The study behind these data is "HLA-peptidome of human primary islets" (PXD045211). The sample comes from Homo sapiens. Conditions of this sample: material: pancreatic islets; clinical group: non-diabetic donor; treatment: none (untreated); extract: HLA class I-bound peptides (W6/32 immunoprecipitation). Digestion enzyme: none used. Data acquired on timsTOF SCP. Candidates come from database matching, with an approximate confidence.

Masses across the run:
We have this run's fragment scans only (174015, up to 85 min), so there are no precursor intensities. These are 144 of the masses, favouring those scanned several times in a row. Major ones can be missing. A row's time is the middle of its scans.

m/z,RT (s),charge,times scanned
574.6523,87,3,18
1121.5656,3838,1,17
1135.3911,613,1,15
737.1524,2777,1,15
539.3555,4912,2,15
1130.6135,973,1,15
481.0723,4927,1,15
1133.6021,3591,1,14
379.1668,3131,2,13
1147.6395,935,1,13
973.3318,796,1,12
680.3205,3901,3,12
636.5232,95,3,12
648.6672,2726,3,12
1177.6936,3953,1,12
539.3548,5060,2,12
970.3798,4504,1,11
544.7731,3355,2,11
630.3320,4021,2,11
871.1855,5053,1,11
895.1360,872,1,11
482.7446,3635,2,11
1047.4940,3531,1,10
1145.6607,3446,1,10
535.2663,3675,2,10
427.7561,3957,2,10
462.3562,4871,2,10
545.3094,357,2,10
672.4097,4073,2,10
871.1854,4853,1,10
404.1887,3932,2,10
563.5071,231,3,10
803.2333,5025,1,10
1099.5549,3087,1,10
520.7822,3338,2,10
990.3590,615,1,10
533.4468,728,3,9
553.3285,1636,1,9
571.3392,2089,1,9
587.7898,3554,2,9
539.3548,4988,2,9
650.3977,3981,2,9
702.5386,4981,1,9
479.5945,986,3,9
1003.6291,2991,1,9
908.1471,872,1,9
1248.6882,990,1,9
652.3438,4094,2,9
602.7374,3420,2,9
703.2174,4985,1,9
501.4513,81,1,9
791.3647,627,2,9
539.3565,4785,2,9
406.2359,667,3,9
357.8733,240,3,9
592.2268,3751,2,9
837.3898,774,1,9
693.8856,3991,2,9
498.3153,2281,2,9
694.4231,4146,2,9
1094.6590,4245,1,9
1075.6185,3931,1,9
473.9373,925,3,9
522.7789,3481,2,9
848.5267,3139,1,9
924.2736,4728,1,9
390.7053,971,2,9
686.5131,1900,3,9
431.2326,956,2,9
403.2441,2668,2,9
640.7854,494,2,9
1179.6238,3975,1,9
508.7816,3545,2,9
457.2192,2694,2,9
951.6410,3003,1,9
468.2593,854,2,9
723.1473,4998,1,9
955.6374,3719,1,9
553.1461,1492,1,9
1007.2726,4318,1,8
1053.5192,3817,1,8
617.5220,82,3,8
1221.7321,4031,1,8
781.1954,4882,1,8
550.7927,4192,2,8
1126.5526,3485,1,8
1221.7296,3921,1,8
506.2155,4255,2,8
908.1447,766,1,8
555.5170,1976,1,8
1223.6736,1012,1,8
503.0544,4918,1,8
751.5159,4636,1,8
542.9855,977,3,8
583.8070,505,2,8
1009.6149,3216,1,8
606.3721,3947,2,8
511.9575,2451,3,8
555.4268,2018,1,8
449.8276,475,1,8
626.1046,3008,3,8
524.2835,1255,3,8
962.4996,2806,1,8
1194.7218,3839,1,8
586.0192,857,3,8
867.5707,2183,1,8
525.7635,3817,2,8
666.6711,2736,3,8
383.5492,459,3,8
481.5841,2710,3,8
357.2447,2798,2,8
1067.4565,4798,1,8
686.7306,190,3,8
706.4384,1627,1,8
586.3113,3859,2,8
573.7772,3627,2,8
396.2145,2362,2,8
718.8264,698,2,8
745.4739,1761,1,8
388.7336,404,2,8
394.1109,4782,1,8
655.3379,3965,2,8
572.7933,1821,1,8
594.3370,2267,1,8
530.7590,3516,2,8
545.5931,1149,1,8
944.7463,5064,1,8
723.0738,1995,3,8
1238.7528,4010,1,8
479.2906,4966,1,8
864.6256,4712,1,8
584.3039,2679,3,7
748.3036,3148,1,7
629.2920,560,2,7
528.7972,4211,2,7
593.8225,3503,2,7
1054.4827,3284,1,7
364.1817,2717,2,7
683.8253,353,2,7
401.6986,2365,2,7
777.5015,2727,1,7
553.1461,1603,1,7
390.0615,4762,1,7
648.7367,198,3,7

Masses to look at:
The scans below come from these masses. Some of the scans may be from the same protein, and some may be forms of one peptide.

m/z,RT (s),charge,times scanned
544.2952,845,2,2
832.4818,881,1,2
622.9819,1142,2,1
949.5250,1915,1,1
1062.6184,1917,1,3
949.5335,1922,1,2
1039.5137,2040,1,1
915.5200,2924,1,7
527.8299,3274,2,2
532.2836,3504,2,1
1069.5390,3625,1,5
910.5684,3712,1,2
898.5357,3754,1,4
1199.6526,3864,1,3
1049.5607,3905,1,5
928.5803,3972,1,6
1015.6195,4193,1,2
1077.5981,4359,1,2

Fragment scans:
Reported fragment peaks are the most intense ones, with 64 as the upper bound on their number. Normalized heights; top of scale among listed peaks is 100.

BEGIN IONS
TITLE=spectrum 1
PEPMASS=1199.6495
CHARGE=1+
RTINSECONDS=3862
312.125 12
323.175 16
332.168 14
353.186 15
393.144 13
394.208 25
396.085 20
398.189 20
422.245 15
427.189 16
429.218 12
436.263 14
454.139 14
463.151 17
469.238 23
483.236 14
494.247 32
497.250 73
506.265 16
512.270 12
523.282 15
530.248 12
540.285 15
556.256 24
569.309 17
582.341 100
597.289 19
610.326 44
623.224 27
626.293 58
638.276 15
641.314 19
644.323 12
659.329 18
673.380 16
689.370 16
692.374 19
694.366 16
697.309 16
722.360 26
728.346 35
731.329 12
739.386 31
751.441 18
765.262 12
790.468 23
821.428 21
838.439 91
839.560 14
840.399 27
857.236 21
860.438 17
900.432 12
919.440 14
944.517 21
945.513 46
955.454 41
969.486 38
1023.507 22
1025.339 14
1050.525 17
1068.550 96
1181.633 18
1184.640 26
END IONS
Peak labels: 689.370 -> y6, 610.326 -> b5, 739.386 -> b6, 840.399 -> b7, 969.486 -> b8, 1068.550 -> b9, 722.360 -> b6-NH3, 1050.525 -> b9-H2O, 582.341 -> a5, 1181.633 -> parent-H2O
Peptide candidates:
1. IPWNVETEVL, probability 0.90
Protein: Protein SCAF11 (SCAF11, Q99590)

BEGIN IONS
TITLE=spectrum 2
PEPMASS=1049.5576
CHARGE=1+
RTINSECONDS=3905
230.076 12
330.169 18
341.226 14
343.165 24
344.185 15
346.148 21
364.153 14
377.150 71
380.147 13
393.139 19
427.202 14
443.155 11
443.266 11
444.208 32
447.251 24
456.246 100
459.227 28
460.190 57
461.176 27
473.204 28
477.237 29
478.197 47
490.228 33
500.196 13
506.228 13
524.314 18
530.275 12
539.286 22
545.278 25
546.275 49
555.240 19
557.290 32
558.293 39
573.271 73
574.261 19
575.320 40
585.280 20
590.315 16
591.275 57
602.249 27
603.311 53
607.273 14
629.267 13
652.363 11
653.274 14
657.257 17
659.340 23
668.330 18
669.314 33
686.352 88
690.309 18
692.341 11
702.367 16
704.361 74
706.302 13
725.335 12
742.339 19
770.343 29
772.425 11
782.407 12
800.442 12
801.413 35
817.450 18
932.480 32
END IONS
Peak labels: 447.251 -> y4, 341.226 -> b3, 456.246 -> b4, 603.311 -> b5, 704.361 -> b6, 817.450 -> b7, 932.480 -> b8, 686.352 -> b6-H2O, 800.442 -> b7-NH3, 575.320 -> a5, 330.169 -> int TLD, 343.165 -> int LND, 364.153 -> int DFT, 377.150 -> int NDF, 477.237 -> int DFTL, 478.197 -> int NDFT, 490.228 -> int LNDF
Peptide candidates:
1. ILNDFTLDV, probability 0.99
Protein: Uridine 5'-monophosphate synthase (UMPS, P11172)

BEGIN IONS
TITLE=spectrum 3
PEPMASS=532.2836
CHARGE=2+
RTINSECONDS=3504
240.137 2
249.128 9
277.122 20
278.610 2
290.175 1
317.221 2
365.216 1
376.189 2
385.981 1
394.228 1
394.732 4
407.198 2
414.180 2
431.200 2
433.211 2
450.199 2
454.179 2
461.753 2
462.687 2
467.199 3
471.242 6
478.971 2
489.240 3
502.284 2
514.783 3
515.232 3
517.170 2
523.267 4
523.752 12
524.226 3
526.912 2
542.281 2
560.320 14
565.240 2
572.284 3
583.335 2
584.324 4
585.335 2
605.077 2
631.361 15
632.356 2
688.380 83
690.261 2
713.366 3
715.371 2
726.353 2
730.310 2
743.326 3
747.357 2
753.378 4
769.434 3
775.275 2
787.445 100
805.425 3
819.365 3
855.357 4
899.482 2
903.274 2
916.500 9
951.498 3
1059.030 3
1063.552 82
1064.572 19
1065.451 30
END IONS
Peak labels: 317.221 -> y3, 560.320 -> y5, 631.361 -> y6, 688.380 -> y7, 787.445 -> y8, 394.228 -> y8 2+, 916.500 -> y9, 277.122 -> b2, 376.189 -> b3, 433.211 -> b4, 747.357 -> b7, 899.482 -> y9-NH3, 249.128 -> a2, 1063.552 -> parent, 632.356 -> y6 13C, 1064.572 -> parent 13C
Peptide candidates:
1. FEVGAGWIGK, probability 0.99
Protein: Peroxisomal multifunctional enzyme type 2 (HSD17B4, P51659)

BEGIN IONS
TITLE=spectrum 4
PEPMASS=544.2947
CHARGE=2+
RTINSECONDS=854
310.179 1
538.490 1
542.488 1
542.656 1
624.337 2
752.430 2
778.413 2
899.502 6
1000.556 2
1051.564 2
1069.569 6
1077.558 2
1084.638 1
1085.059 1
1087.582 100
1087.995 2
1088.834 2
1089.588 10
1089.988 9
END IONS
Peak labels: 310.179 -> y2, 624.337 -> y5, 752.430 -> y6, 899.502 -> y7, 1000.556 -> y8, 778.413 -> b7, 1087.582 -> parent
Peptide candidates:
1. STFKNVTYK, probability 0.90
Protein: Integrin beta-6 (ITGB6, P18564)

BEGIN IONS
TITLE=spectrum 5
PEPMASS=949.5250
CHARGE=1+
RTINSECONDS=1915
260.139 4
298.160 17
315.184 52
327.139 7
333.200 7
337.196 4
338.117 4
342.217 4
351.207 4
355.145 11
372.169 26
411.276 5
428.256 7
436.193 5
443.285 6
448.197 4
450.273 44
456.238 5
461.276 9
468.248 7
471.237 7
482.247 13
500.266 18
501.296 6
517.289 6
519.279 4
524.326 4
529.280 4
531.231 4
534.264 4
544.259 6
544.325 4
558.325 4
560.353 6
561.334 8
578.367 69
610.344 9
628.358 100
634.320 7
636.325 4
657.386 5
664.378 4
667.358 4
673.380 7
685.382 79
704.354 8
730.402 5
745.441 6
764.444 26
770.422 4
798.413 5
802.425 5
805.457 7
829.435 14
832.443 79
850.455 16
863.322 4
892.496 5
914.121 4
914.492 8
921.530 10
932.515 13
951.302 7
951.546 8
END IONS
Peak labels: 450.273 -> y4, 578.367 -> y5, 764.444 -> y6, 892.496 -> y7, 372.169 -> b3, 500.266 -> b4, 628.358 -> b5, 685.382 -> b6, 832.443 -> b7, 561.334 -> y5-NH3, 482.247 -> b4-H2O, 610.344 -> b5-H2O, 667.358 -> b6-H2O, 657.386 -> a6, 932.515 -> parent-NH3, 315.184 -> int WK
Peptide candidates:
1. GQWKKGFV, probability 0.99
Protein: SERPINE1 mRNA-binding protein 1 (SERBP1, Q8NC51)

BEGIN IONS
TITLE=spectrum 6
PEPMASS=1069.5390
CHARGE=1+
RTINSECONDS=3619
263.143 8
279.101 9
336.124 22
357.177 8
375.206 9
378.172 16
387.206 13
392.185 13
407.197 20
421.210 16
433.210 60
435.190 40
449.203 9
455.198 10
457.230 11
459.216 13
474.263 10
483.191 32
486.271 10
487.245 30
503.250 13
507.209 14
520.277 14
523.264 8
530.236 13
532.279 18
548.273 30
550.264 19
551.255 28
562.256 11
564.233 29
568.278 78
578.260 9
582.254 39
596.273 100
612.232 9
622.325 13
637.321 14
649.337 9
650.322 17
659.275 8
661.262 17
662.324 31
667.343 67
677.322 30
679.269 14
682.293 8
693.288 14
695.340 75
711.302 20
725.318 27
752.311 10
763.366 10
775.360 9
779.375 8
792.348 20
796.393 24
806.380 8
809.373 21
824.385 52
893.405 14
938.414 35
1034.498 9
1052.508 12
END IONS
Peak labels: 474.263 -> y4, 637.321 -> y5, 809.373 -> y7, 433.210 -> b4, 596.273 -> b5, 695.340 -> b6, 824.385 -> b7, 357.177 -> y3-H2O, 457.230 -> y4-NH3, 792.348 -> y7-NH3, 578.260 -> b5-H2O, 677.322 -> b6-H2O, 806.380 -> b7-H2O, 568.278 -> a5, 667.343 -> a6, 796.393 -> a7, 1052.508 -> parent-NH3, 336.124 -> int GDY, 378.172 -> int DYV, 392.185 -> int YVE, 435.190 -> int GDYV, 449.203 -> int LGDY, 507.209 -> int DYVE
Peptide candidates:
1. FLGDYVENL, probability 0.99
Protein: Intermembrane lipid transfer protein VPS13C (VPS13C, Q709C8)

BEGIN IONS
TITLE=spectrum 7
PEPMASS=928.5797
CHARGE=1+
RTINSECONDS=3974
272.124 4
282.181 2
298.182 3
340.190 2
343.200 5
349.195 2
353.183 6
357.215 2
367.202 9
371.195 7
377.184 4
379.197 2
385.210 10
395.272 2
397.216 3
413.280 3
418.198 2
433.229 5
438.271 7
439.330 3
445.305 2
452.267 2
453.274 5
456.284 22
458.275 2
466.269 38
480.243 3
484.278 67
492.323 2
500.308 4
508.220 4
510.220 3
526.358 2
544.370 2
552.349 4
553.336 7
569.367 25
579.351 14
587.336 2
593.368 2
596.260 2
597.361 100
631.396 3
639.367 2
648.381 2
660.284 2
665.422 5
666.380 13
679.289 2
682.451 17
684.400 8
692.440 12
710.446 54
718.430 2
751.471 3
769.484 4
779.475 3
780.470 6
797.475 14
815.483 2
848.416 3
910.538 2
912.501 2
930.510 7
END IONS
Peak labels: 445.305 -> y4, 544.370 -> y5, 631.396 -> y6, 718.430 -> y7, 815.483 -> y8, 298.182 -> b3, 385.210 -> b4, 484.278 -> b5, 597.361 -> b6, 710.446 -> b7, 797.475 -> b8, 526.358 -> y5-H2O, 367.202 -> b4-H2O, 466.269 -> b5-H2O, 579.351 -> b6-H2O, 692.440 -> b7-H2O, 779.475 -> b8-H2O, 357.215 -> a4, 456.284 -> a5, 569.367 -> a6, 682.451 -> a7, 769.484 -> a8, 910.538 -> parent-H2O, 272.124 -> int PSS, 371.195 -> int PSSV, 413.280 -> int SVIL
Peptide candidates:
1. LPSSVILSL, probability 0.98
Protein: Short-chain dehydrogenase/reductase family 42E member 1 (SDR42E1, Q8WUS8)

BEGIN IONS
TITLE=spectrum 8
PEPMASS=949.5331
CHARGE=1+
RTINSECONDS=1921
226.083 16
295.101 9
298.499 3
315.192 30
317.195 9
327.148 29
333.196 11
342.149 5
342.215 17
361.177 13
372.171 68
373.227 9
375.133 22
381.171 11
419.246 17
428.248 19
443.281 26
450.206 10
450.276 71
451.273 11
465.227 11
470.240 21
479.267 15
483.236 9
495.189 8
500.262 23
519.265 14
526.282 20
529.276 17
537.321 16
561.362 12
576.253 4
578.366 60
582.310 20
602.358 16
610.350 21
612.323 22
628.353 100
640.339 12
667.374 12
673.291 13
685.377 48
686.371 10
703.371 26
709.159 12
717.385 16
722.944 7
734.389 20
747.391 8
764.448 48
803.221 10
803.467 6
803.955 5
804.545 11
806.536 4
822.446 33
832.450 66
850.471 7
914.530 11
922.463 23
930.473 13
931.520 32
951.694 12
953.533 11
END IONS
Same precursor as scan 5 and at about the same time. Recurring here: that scan's b3, b4, b5, b6, b7, y4, y5 and y6.
Peak labels: 450.276 -> y4, 578.366 -> y5, 764.448 -> y6, 372.171 -> b3, 500.262 -> b4, 628.353 -> b5, 685.377 -> b6, 832.450 -> b7, 483.236 -> b4-NH3, 610.350 -> b5-H2O, 667.374 -> b6-H2O, 931.520 -> parent-H2O, 333.196 -> int KGF, 443.281 -> int WKK, 451.273 -> y4 13C, 686.371 -> b6 13C
Peptide candidates:
1. GQWKKGFV, probability 0.99
Protein: SERPINE1 mRNA-binding protein 1 (SERBP1, Q8NC51)

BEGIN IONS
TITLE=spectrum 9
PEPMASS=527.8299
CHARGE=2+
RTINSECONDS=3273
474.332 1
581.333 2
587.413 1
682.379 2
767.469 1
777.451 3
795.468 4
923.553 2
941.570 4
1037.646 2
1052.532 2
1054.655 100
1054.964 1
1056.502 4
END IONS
Peak labels: 474.332 -> y4, 587.413 -> y5, 581.333 -> b5, 682.379 -> b6, 795.468 -> b7, 923.553 -> b8, 777.451 -> b7-H2O, 767.469 -> a7, 1054.655 -> parent
Peptide candidates:
1. [Gln->pyro-Glu]-QIDKLTLKI, probability 0.90
Protein: Intermembrane lipid transfer protein VPS13C (VPS13C, Q709C8)

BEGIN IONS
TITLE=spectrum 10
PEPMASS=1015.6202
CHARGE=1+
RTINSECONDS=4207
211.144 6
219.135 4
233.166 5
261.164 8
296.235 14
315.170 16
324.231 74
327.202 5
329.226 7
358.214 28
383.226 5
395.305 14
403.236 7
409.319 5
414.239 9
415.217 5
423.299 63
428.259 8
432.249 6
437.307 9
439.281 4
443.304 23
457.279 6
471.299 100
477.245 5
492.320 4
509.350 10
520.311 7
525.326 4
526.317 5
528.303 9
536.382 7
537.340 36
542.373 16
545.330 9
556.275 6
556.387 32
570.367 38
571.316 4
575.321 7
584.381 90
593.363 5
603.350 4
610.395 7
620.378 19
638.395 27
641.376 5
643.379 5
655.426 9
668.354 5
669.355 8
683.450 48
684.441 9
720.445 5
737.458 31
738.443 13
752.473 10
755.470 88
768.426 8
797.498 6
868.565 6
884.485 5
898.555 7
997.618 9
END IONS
Peak labels: 219.135 -> y2, 432.249 -> y4, 545.330 -> y5, 755.470 -> y7, 868.565 -> y8, 261.164 -> b2, 358.214 -> b3, 471.299 -> b4, 584.381 -> b5, 683.450 -> b6, 797.498 -> b7, 898.555 -> b8, 315.170 -> y3-H2O, 414.239 -> y4-H2O, 415.217 -> y4-NH3, 528.303 -> y5-NH3, 641.376 -> y6-NH3, 737.458 -> y7-H2O, 738.443 -> y7-NH3, 233.166 -> a2, 443.304 -> a4, 556.387 -> a5, 997.618 -> parent-H2O, 211.144 -> int LP, 324.231 -> int LPL, 327.202 -> int IVN, 423.299 -> int PLIV, 428.259 -> int IVNT, 537.340 -> int PLIVN, 638.395 -> int PLIVNT
Peptide candidates:
1. FLPLIVNTV, probability 0.99
Protein: Intermembrane lipid transfer protein VPS13C (VPS13C, Q709C8)

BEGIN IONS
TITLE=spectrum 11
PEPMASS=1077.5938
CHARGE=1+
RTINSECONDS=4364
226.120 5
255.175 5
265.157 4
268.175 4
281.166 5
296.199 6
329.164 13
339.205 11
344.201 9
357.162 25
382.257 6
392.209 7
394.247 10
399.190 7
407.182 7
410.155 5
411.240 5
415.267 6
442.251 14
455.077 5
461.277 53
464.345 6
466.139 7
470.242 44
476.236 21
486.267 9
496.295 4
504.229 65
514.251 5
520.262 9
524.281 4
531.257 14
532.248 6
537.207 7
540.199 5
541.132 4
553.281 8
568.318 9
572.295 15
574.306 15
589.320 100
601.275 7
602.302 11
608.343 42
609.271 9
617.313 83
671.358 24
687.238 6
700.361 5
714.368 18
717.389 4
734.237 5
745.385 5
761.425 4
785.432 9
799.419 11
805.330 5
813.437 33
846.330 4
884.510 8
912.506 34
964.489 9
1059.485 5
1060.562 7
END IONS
Peak labels: 265.157 -> y2, 461.277 -> y4, 608.343 -> y5, 964.489 -> y9, 339.205 -> b4, 470.242 -> b5, 617.313 -> b6, 714.368 -> b7, 813.437 -> b8, 912.506 -> b9, 442.251 -> a5, 589.320 -> a6, 785.432 -> a8, 884.510 -> a9, 1060.562 -> parent-NH3, 226.120 -> int PGA, 296.199 -> int PVV, 344.201 -> int FPV, 357.162 -> int PGAM, 407.182 -> int GAMF, 504.229 -> int PGAMF, 601.275 -> int PGAMFP
Peptide candidates:
1. LPGAMFPVVF, probability 0.99
Protein: Intermembrane lipid transfer protein VPS13C (VPS13C, Q709C8)

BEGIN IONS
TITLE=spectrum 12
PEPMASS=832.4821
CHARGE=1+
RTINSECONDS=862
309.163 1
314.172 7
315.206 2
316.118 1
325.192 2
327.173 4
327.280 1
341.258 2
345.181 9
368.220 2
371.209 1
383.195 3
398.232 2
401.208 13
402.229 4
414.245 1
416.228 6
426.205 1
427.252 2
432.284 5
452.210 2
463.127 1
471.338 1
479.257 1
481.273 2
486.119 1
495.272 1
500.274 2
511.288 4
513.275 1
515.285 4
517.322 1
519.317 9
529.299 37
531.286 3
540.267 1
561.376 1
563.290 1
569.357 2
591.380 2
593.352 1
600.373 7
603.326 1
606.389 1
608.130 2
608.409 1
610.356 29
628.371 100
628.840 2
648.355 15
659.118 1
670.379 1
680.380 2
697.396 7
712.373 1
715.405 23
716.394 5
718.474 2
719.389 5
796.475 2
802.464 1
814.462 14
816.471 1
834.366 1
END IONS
Peak labels: 432.284 -> y4, 519.317 -> y5, 648.355 -> y6, 719.389 -> y7, 314.172 -> b3, 401.208 -> b4, 529.299 -> b5, 628.371 -> b6, 715.405 -> b7, 383.195 -> b4-H2O, 511.288 -> b5-H2O, 610.356 -> b6-H2O, 697.396 -> b7-H2O, 600.373 -> a6, 814.462 -> parent-H2O, 315.206 -> int SKV, 327.173 -> int ESK-H2O, 345.181 -> int ESK
Peptide candidates:
1. LAESKVSV, probability 0.95
Protein: Protein SCAF11 (SCAF11, Q99590)

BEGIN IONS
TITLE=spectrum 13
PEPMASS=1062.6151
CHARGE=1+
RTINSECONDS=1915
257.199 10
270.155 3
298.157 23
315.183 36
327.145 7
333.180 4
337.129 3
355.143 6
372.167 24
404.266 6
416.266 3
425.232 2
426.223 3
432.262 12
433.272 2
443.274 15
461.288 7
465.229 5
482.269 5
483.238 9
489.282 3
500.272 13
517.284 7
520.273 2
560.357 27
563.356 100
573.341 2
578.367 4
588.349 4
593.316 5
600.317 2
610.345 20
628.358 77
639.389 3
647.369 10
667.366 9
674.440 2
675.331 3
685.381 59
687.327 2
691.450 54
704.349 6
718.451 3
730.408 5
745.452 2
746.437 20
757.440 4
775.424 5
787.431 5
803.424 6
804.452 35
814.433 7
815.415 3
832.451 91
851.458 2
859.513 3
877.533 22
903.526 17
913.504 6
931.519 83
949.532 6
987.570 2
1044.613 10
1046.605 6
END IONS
Compared with scan 8, the neutral mass is about 113.08 Da heavier. Recurring here: that scan's b3, b5, b6 and b7. Shifted by that mass: scan 8's y4 to 563.356 (y5 here), y5 to 691.450 (y6 here), y6 to 877.533 (y7 here).
Peak labels: 563.356 -> y5, 691.450 -> y6, 877.533 -> y7, 372.167 -> b3, 628.358 -> b5, 685.381 -> b6, 832.451 -> b7, 931.519 -> b8, 483.238 -> b4-NH3, 610.345 -> b5-H2O, 667.366 -> b6-H2O, 814.433 -> b7-H2O, 815.415 -> b7-NH3, 913.504 -> b8-H2O, 804.452 -> a7, 903.526 -> a8, 1044.613 -> parent-H2O, 257.199 -> int KK, 315.183 -> int WK, 432.262 -> int KGFV, 443.274 -> int WKK, 461.288 -> int KKGF, 433.272 -> int KGFV 13C
Peptide candidates:
1. GQWKKGFVL, probability 0.99
Protein: SERPINE1 mRNA-binding protein 1 (SERBP1, Q8NC51)

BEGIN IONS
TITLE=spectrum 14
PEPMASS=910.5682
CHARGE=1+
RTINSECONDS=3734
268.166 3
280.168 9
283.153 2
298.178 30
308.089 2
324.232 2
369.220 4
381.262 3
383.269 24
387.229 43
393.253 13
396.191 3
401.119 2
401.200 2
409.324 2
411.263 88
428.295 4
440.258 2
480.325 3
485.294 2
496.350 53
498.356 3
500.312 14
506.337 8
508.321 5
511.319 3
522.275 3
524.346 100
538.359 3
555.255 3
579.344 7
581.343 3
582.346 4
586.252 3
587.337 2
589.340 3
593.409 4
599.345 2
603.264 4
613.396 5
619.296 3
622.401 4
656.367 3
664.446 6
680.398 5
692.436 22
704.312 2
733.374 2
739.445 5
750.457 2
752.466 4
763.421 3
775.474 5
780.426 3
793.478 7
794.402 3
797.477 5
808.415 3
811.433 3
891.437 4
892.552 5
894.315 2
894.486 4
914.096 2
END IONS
Peak labels: 387.229 -> y4, 500.312 -> y5, 613.396 -> y6, 797.477 -> y8, 298.178 -> b3, 411.263 -> b4, 524.346 -> b5, 692.436 -> b7, 793.478 -> b8, 369.220 -> y4-H2O, 393.253 -> b4-H2O, 506.337 -> b5-H2O, 775.474 -> b8-H2O, 383.269 -> a4, 496.350 -> a5, 664.446 -> a7, 892.552 -> parent-H2O, 324.232 -> int LLP, 508.321 -> int PSLLP
Peptide candidates:
1. IPSLLPATV, probability 0.99
Protein: Liprin-beta-1 (PPFIBP1, Q86W92)

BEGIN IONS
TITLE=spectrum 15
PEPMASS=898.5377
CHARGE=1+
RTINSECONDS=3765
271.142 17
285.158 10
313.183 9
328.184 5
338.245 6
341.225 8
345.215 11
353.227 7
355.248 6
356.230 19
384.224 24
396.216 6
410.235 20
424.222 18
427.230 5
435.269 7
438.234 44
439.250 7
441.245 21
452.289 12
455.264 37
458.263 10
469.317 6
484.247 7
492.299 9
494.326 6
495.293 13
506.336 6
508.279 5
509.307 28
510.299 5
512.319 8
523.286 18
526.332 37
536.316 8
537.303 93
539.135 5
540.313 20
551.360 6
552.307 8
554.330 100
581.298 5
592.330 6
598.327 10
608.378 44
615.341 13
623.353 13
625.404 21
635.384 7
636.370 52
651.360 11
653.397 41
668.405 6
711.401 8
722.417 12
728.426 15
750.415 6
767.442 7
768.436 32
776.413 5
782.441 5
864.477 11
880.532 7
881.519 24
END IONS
Peak labels: 345.215 -> y3, 615.341 -> y6, 728.426 -> y7, 341.225 -> b4, 455.264 -> b5, 554.330 -> b6, 653.397 -> b7, 767.442 -> b8, 598.327 -> y6-NH3, 711.401 -> y7-NH3, 438.234 -> b5-NH3, 536.316 -> b6-H2O, 537.303 -> b6-NH3, 635.384 -> b7-H2O, 636.370 -> b7-NH3, 750.415 -> b8-NH3, 526.332 -> a6, 625.404 -> a7, 880.532 -> parent-H2O, 881.519 -> parent-NH3, 271.142 -> int GNV, 285.158 -> int LGN, 313.183 -> int NVV, 384.224 -> int LGNV, 427.230 -> int NVVN
Peptide candidates:
1. GLLGNVVNI, probability 0.99
Protein: ER degradation-enhancing alpha-mannosidase-like protein 1 (EDEM1, Q92611)

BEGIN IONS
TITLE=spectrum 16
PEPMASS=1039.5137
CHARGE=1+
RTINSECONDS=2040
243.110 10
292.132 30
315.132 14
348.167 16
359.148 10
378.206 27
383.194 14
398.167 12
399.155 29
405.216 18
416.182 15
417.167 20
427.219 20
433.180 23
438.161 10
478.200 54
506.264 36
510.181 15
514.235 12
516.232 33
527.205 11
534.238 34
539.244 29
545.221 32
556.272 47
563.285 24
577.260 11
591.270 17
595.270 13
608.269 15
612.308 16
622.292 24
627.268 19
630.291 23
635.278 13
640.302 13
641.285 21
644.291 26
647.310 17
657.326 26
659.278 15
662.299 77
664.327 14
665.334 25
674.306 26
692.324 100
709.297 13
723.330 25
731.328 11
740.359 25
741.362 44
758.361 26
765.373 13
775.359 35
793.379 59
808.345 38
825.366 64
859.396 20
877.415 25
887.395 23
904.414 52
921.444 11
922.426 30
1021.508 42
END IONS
Peak labels: 348.167 -> y3, 534.238 -> y5, 662.299 -> y6, 825.366 -> y7, 378.206 -> b3, 506.264 -> b4, 563.285 -> b5, 692.324 -> b6, 793.379 -> b7, 922.426 -> b8, 516.232 -> y5-H2O, 644.291 -> y6-H2O, 808.345 -> y7-NH3, 921.444 -> y8-NH3, 674.306 -> b6-H2O, 775.359 -> b7-H2O, 904.414 -> b8-H2O, 664.327 -> a6, 765.373 -> a7, 1021.508 -> parent-H2O, 292.132 -> int YQ, 315.132 -> int QGE, 405.216 -> int LYQ, 416.182 -> int QGET, 417.167 -> int GETE, 478.200 -> int YQGE
Peptide candidates:
1. TLYQGETEV, probability 0.99
Protein: Bile acid receptor (NR1H4, Q96RI1)

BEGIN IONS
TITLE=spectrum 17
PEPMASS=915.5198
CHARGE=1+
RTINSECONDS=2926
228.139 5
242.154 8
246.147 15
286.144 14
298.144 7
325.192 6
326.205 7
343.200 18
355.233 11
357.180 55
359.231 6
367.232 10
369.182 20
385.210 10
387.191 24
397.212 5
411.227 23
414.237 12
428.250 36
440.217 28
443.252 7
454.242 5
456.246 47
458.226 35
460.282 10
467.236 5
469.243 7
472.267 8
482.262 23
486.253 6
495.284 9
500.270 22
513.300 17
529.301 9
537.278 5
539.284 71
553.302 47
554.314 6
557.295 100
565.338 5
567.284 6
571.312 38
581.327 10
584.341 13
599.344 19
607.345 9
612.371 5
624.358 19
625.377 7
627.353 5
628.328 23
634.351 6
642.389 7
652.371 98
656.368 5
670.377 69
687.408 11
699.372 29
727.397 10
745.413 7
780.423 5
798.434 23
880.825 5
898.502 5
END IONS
Peak labels: 246.147 -> y2, 359.231 -> y3, 460.282 -> y4, 745.413 -> y7, 242.154 -> b3, 357.180 -> b4, 456.246 -> b5, 557.295 -> b6, 670.377 -> b7, 798.434 -> b8, 228.139 -> y2-H2O, 443.252 -> y4-NH3, 656.368 -> y6-H2O, 727.397 -> y7-H2O, 539.284 -> b6-H2O, 652.371 -> b7-H2O, 780.423 -> b8-H2O, 428.250 -> a5, 529.301 -> a6, 642.389 -> a7, 898.502 -> parent-NH3, 286.144 -> int VAD, 325.192 -> int TLQ-H2O, 343.200 -> int TLQ, 385.210 -> int VADV, 387.191 -> int ADVT
Peptide candidates:
1. AVADVTLQV, probability 0.99
Protein: Intermembrane lipid transfer protein VPS13C (VPS13C, Q709C8)

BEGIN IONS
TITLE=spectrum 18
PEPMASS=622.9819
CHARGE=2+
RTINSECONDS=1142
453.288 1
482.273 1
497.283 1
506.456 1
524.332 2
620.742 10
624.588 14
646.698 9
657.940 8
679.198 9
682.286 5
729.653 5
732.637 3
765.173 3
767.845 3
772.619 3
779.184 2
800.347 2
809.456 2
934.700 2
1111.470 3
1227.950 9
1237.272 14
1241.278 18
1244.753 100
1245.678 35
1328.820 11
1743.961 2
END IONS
Peak labels: none
Peptide candidates: no confident match

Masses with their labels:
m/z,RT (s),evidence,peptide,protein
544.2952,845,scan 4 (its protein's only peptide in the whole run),STFKNVTYK,ITGB6 (rests on one peptide)
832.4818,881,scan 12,LAESKVSV,SCAF11
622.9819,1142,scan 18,unlabelled,-
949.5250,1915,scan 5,GQWKKGFV,SERBP1
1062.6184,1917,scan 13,GQWKKGFVL,SERBP1
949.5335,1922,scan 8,GQWKKGFV,SERBP1
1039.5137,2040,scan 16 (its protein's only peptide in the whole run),TLYQGETEV,NR1H4 (rests on one peptide)
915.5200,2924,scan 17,AVADVTLQV,VPS13C
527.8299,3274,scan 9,[Gln->pyro-Glu]-QIDKLTLKI,VPS13C
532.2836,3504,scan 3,FEVGAGWIGK,HSD17B4
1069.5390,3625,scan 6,FLGDYVENL,VPS13C
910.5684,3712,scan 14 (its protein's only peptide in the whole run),IPSLLPATV,PPFIBP1 (rests on one peptide)
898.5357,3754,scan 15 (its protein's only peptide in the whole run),GLLGNVVNI,EDEM1 (rests on one peptide)
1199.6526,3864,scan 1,IPWNVETEVL,SCAF11
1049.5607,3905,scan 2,ILNDFTLDV,UMPS
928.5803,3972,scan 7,LPSSVILSL,SDR42E1
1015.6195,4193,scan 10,FLPLIVNTV,VPS13C
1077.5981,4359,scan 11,LPGAMFPVVF,VPS13C

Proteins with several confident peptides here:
- Scans 1 and 12: 2 peptides of Protein SCAF11 (SCAF11, Q99590). These scans cover residues 249-258 and 1355-1362 of its 1463 residues.
- Scans 5, 8 and 13: 2 peptides of SERPINE1 mRNA-binding protein 1 (SERBP1, Q8NC51). These scans cover residues 317-325 of its 408 residues.
- Scans 6, 9, 10, 11 and 17: 5 peptides of Intermembrane lipid transfer protein VPS13C (VPS13C, Q709C8). These scans cover residues 14-22, 61-69, 2318-2326, 2634-2642 and 3213-3222 of its 3753 residues.